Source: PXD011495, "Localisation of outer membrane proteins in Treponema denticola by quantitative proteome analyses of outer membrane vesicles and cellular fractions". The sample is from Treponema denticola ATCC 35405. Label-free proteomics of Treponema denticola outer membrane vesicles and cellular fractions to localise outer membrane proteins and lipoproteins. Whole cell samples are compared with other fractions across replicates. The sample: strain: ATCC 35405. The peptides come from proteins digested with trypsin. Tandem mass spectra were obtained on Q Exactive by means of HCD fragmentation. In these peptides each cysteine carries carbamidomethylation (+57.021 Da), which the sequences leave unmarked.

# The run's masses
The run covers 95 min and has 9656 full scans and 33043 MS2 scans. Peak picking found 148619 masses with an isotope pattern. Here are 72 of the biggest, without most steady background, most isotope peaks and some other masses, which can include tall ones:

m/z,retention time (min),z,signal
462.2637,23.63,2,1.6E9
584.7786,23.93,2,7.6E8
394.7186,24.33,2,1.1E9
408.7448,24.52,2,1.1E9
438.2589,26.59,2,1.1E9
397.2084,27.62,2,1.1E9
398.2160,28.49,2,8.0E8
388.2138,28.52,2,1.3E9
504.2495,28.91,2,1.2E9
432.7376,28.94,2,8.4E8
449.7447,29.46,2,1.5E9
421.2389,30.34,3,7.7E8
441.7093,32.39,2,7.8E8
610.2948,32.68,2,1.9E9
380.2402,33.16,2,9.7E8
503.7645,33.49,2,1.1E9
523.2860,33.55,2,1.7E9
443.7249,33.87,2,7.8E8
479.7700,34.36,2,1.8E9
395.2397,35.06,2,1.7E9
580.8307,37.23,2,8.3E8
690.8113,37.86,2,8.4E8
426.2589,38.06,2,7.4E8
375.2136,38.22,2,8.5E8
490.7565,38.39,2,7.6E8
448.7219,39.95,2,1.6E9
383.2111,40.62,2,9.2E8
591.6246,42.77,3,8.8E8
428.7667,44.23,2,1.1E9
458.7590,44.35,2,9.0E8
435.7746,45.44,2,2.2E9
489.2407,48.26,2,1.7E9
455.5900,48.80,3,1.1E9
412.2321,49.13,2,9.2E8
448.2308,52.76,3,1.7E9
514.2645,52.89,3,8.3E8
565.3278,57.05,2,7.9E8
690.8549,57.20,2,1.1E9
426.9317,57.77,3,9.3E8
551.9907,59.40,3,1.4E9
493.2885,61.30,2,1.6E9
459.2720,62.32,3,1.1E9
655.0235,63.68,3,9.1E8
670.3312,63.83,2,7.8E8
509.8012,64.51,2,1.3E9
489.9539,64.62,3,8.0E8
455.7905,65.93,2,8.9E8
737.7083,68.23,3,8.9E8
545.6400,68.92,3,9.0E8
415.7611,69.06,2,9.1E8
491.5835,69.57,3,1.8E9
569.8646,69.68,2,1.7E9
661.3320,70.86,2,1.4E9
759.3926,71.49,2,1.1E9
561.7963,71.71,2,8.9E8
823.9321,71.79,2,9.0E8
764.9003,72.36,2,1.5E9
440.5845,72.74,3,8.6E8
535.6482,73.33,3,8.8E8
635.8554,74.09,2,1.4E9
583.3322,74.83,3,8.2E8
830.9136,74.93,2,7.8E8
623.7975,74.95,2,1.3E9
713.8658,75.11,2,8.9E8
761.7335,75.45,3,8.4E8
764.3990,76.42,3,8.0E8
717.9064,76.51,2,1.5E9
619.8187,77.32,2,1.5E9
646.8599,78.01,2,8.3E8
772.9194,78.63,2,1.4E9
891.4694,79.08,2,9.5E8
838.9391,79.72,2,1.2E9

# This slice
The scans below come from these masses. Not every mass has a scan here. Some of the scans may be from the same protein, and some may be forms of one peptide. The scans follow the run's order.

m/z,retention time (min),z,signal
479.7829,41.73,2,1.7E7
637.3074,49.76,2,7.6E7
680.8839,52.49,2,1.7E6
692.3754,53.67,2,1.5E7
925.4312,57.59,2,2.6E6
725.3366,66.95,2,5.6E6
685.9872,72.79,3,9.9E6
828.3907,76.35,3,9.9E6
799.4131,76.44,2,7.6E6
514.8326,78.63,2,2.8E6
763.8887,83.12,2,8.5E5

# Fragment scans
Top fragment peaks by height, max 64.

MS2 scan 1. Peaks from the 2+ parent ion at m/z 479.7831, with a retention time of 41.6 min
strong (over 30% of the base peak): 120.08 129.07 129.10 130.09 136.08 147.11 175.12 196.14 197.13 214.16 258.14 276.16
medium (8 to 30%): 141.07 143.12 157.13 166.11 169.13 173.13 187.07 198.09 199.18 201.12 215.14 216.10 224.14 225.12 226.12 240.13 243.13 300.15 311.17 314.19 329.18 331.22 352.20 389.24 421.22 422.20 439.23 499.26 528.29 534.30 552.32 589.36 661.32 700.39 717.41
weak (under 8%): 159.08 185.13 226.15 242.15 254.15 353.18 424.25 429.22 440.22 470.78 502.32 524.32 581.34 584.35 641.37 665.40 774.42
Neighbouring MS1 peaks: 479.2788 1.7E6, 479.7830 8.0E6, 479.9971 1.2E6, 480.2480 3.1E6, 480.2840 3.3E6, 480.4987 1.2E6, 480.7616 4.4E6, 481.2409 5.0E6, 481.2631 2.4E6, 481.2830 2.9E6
Putative IDs: {"QIQSIIEK": "99%"}
From: Nitroimidazole resistance protein, putative (TDE_2417, Q73JK1)
Ions assigned: 129.10 y1-H2O, 130.09 y1-NH3, 147.11 y1, 214.16 a2, 224.14 b2-H2O, 225.12 b2-NH3, 242.15 b2, 258.14 y2-H2O, 276.16 y2, 311.17 internal-IQS-H2O, 329.18 internal-IQS, 352.20 b3-H2O, 353.18 b3-NH3, 389.24 y3, 439.23 b4-H2O, 470.78 precursor-H2O++, 502.32 y4, 552.32 b5-H2O, 589.36 y5, 665.40 b6-H2O, 700.39 y6-NH3, 717.41 y6

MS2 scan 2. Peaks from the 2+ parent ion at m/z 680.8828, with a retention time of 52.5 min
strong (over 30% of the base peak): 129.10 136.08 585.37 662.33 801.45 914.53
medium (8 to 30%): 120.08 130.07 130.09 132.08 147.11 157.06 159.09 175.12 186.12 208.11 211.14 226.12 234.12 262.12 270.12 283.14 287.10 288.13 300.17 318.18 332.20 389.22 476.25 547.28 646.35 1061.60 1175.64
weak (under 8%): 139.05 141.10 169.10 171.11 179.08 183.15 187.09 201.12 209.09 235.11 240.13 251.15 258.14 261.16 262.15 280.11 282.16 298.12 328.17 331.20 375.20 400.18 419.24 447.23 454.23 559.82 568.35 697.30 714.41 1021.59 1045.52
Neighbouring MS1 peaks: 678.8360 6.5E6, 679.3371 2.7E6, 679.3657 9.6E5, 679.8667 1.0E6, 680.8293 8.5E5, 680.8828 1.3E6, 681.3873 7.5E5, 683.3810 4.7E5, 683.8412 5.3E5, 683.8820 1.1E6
Putative IDs: {"GKNFISEPIISR": "99%"}
From: Methyl-accepting chemotaxis protein (TDE_0484, Q73QF9)
Ions assigned: 120.08 imm F, 169.10 b2-NH3, 175.12 y1, 186.12 b2, 262.15 y2, 282.16 b3-H2O, 283.14 b3-NH3, 300.17 b3, 375.20 internal-NFI, 419.24 a4, 447.23 b4, 568.35 y5-NH3, 585.37 y5, 714.41 y6, 801.45 y7, 914.53 y8, 1061.60 y9, 1175.64 y10

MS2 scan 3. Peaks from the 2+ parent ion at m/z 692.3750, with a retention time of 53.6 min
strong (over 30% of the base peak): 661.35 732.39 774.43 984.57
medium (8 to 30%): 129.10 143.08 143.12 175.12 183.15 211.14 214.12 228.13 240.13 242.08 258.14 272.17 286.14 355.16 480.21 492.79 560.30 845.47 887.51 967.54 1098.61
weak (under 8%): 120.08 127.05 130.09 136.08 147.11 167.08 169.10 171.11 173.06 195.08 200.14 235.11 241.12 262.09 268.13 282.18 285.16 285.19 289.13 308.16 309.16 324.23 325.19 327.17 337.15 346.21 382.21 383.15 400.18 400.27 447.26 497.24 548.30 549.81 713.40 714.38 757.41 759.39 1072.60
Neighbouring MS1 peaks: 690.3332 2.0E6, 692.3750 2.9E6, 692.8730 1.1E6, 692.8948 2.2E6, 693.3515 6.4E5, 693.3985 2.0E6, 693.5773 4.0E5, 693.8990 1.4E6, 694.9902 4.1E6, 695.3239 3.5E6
Putative IDs: unassigned
Some peaks fit a peptide that may have been co-isolated: AAAVNIIPSTTGAAK, 2+, precursor 692.89. Ions: 143.08 b2, 147.11 y1, 214.12 b3, 346.21 y4, 447.26 y5, 548.30 y6, 732.39 y8, 845.47 y9, 1072.60 y11

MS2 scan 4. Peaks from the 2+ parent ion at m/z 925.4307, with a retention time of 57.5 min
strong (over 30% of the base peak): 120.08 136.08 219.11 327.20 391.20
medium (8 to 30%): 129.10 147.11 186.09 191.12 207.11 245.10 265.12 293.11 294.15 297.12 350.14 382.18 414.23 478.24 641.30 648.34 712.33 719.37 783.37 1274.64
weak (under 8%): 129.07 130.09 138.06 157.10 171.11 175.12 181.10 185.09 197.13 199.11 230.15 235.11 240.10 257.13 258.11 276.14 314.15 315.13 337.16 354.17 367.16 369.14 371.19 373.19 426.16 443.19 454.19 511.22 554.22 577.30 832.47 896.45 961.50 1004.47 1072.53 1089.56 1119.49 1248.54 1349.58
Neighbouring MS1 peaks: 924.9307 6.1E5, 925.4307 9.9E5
Putative IDs: {"FAYEGQQEIAAYSPM(+15.99)K picked at isotope +1": "99%"}
From: Methyl-accepting chemotaxis protein (TDE_0484, Q73QF9)
Ions assigned: 120.08 imm F, 129.10 y1-H2O, 130.09 y1-NH3, 136.08 imm Y, 147.11 y1, 157.10 internal-SP-CO, 185.09 internal-SP, 186.09 internal-GQ, 191.12 a2, 207.11 internal-AY-CO, 219.11 b2, 230.15 y2-CH4SO, 235.11 internal-AY, 240.10 internal-QE-H2O, 245.10 internal-PM(+15.99), 257.13 internal-QQ, 258.11 internal-QE, 265.12 internal-YE-CO, 276.14 y2-H2O, 293.11 internal-YE, 294.15 y2, 297.12 internal-EGQ-H2O, 314.15 internal-GQQ, 315.13 internal-EGQ, 327.20 y3-CH4SO, 350.14 internal-YEG, 371.19 internal-QEI, 373.19 y3-H2O, 382.18 b3, 391.20 y3, 414.23 y4-CH4SO, 443.19 internal-EGQQ, 478.24 y4, 511.22 b4, 577.30 y5-CH4SO, 641.30 y5, 648.34 y6-CH4SO, 712.33 y6, 719.37 y7-CH4SO, 783.37 y7, 896.45 y8, 961.50 y9-CH4SO, 1089.56 y10-CH4SO, 1274.64 y12-CH4SO

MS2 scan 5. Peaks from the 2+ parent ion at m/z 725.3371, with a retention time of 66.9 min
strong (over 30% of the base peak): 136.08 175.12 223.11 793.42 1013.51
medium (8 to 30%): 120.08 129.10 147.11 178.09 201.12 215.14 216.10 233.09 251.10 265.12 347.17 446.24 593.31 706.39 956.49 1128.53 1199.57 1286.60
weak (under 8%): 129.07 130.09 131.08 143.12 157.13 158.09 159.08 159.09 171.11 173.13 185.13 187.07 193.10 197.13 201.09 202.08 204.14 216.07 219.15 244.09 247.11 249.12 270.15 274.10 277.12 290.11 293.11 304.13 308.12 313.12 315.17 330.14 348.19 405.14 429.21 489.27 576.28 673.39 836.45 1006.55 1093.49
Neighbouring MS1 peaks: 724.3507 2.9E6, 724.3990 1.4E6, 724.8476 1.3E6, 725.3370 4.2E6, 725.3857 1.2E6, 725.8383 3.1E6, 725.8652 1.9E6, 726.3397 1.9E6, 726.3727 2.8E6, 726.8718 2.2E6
Putative IDs: {"YSADGYSIFVGDR": "99%"}
From: Methyl-accepting chemotaxis protein (TDE_0484, Q73QF9)
Ions assigned: 120.08 imm F, 131.08 internal-SA-CO, 136.08 imm Y, 158.09 y1-NH3, 159.08 internal-SA, 173.13 internal-SI-CO, 175.12 y1, 187.07 internal-AD, 201.12 internal-SI, 223.11 a2, 233.09 b2-H2O, 244.09 internal-ADG, 251.10 b2, 274.10 internal-SAD, 290.11 internal-GYS-H2O, 304.13 b3-H2O, 308.12 internal-GYS, 330.14 y3-NH3, 347.17 y3, 348.19 internal-SIF, 429.21 y4-NH3, 446.24 y4, 576.28 y5-NH3, 593.31 y5, 706.39 y6, 793.42 y7, 956.49 y8, 1013.51 y9, 1128.53 y10, 1199.57 y11, 1286.60 y12

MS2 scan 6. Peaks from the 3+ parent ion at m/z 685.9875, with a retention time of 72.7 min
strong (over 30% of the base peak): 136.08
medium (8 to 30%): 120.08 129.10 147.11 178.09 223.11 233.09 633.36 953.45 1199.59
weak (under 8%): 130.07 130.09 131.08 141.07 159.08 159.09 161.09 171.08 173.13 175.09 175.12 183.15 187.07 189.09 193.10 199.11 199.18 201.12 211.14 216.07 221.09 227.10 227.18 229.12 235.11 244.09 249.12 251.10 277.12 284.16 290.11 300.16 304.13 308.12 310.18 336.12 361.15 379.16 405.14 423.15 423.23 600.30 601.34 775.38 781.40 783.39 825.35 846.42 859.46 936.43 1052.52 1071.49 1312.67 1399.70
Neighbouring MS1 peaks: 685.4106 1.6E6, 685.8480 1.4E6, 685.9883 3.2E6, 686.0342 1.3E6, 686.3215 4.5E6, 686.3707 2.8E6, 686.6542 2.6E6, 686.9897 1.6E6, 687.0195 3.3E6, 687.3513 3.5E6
Compared with scan 5, this peptide measures about 606.28 Da heavier. Shared peaks include that scan's b2. Moved by the same mass: scan 5's y1 to 781.40 (y5 here), y3 to 953.45 (y7 here), y4 to 1052.52 (y8 here), y5 to 1199.59 (y9 here), y6 to 1312.67 (y10 here).
Putative IDs: {"YSADGYSIFVGDREWYK": "99%"}
From: Methyl-accepting chemotaxis protein (TDE_0484, Q73QF9)
Ions assigned: 120.08 imm F, 129.10 y1-H2O, 130.09 y1-NH3, 131.08 internal-SA-CO, 136.08 imm Y, 141.07 internal-SA-H2O, 147.11 y1, 159.08 internal-SA, 159.09 imm W, 173.13 internal-SI-CO, 187.07 internal-AD, 193.10 internal-GY-CO, 201.12 internal-SI, 221.09 internal-GY, 223.11 a2, 233.09 b2-H2O, 244.09 internal-ADG, 251.10 b2, 290.11 internal-GYS-H2O, 304.13 b3-H2O, 308.12 internal-GYS, 310.18 y2, 336.12 internal-DGY, 423.15 internal-DGYS, 600.30 y9++, 781.40 y5, 936.43 y7-NH3, 953.45 y7, 1052.52 y8, 1199.59 y9, 1312.67 y10, 1399.70 y11

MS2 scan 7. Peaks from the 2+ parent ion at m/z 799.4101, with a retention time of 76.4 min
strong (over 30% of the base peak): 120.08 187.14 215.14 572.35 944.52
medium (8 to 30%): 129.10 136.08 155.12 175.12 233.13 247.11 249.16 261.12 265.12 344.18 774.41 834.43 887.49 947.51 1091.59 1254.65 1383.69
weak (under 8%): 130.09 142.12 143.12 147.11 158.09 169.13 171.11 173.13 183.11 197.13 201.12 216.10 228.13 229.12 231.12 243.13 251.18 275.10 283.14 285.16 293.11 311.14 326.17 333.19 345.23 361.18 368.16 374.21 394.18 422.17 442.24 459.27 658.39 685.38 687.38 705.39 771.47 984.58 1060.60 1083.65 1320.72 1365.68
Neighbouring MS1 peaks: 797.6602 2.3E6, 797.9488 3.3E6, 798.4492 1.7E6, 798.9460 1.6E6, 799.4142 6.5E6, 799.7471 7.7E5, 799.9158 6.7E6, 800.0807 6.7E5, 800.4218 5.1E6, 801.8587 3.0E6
Putative IDs: {"TIEYFGISDINGIR": "90%"}
From: Methyl-accepting chemotaxis protein (TDE_0484, Q73QF9)
Ions assigned: 120.08 imm F, 136.08 imm Y, 143.12 internal-GI-CO, 158.09 y1-NH3, 171.11 internal-GI, 173.13 internal-IS-CO, 175.12 y1, 183.11 internal-IS-H2O, 187.14 a2, 197.13 b2-H2O, 201.12 internal-IS, 215.14 b2, 228.13 internal-IN, 229.12 internal-DI, 243.13 internal-IE, 265.12 internal-EY-CO, 275.10 internal-EY-H2O, 283.14 internal-YF-CO, 285.16 internal-ING, 293.11 internal-EY, 311.14 internal-YF, 326.17 b3-H2O, 344.18 b3, 345.23 y3, 368.16 internal-YFG, 442.24 y4-NH3, 459.27 y4, 572.35 y5, 687.38 y6, 774.41 y7, 887.49 y8, 944.52 y9, 1091.59 y10, 1254.65 y11, 1365.68 y12-H2O, 1383.69 y12
Probably mixed in: YIPYIIETSAGLTR, 2+, precursor 798.94. Ions: 374.21 b3, 705.39 y7, 834.43 y8, 947.51 y9, 1060.60 y10, 1320.72 y12

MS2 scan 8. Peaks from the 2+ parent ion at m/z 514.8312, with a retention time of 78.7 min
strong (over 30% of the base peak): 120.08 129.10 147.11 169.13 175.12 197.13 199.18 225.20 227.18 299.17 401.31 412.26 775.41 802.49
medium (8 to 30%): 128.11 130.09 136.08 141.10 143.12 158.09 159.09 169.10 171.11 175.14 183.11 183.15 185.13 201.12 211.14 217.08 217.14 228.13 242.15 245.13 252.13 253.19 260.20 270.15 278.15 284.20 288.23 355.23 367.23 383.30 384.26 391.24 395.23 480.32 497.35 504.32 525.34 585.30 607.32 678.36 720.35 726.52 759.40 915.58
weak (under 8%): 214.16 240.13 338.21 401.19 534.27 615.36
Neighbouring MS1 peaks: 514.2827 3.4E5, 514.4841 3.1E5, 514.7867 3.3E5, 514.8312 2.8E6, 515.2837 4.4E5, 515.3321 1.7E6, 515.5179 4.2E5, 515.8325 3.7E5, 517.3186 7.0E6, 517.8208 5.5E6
Putative IDs: {"ILGLQLLMK": "99%"}
From: Nitroimidazole resistance protein, putative (TDE_2417, Q73JK1)
Ions assigned: 129.10 y1-H2O, 130.09 y1-NH3, 147.11 y1, 199.18 a2, 227.18 b2, 278.15 y2, 284.20 b3, 299.17 internal-GLQ, 355.23 internal-LQL, 391.24 y3, 412.26 internal-LGLQ, 497.35 a5, 504.32 y4, 525.34 b5, 802.49 y7, 915.58 y8

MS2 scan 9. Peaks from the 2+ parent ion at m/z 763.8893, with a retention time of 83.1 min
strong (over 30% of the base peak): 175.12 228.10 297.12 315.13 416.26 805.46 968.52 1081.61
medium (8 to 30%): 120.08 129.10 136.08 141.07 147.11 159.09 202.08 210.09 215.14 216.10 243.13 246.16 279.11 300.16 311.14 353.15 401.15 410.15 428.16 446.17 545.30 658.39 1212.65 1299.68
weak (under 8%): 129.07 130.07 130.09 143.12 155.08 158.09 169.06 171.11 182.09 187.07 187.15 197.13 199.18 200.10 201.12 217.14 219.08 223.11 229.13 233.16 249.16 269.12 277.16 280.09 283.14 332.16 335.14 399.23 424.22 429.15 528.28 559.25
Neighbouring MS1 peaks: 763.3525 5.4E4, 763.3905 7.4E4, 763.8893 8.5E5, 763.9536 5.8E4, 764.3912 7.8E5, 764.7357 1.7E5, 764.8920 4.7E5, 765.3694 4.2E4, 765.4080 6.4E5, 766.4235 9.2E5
Putative IDs: {"(+42.01)-ANSMLYFLEGLAR": "85%"}
From: Methyl-accepting chemotaxis protein (TDE_0484, Q73QF9)
Ions assigned: 120.08 imm F, 136.08 imm Y, 143.12 internal-GL-CO, 158.09 y1-NH3, 169.06 internal-EG-H2O, 171.11 internal-GL, 175.12 y1, 187.07 internal-EG, 200.10 a2, 202.08 internal-NS, 210.09 b2-H2O, 215.14 internal-LE-CO, 219.08 internal-SM, 228.10 b2, 229.13 y2-NH3, 243.13 internal-LE, 246.16 y2, 249.16 internal-LY-CO, 277.16 internal-LY, 283.14 internal-YF-CO, 297.12 b3-H2O, 300.16 internal-LEG, 311.14 internal-YF, 315.13 b3, 332.16 internal-SML, 399.23 y4-NH3, 416.26 y4, 424.22 internal-LYF, 428.16 b4-H2O, 429.15 b4-NH3, 446.17 b4, 528.28 y5-NH3, 545.30 y5, 559.25 b5, 658.39 y6, 805.46 y7, 968.52 y8, 1081.61 y9, 1212.65 y10, 1299.68 y11

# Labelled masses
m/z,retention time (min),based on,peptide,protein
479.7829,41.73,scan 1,QIQSIIEK,"Nitroimidazole resistance protein, putative (Q73JK1)"
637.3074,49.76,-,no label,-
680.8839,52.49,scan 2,GKNFISEPIISR,Methyl-accepting chemotaxis protein (Q73QF9)
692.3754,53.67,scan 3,no label,-
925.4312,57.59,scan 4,FAYEGQQEIAAYSPM(+15.99)K picked at isotope +1,Methyl-accepting chemotaxis protein (Q73QF9)
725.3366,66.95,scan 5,YSADGYSIFVGDR,Methyl-accepting chemotaxis protein (Q73QF9)
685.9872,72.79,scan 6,YSADGYSIFVGDREWYK,Methyl-accepting chemotaxis protein (Q73QF9)
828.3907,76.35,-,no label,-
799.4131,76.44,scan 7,TIEYFGISDINGIR,Methyl-accepting chemotaxis protein (Q73QF9)
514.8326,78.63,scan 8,ILGLQLLMK,"Nitroimidazole resistance protein, putative (Q73JK1)"
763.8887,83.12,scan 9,(+42.01)-ANSMLYFLEGLAR,Methyl-accepting chemotaxis protein (Q73QF9)

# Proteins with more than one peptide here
- Scans 1 and 8: 2 peptides of Nitroimidazole resistance protein, putative (TDE_2417, Q73JK1). These scans cover residues 13-20 and 115-123 of its 158 residues.
- Scans 2, 4, 5, 6, 7 and 9: 6 peptides of Methyl-accepting chemotaxis protein (TDE_0484, Q73QF9). These scans cover residues 70-82, 109-139, 144-155 and 258-273 of its 706 residues.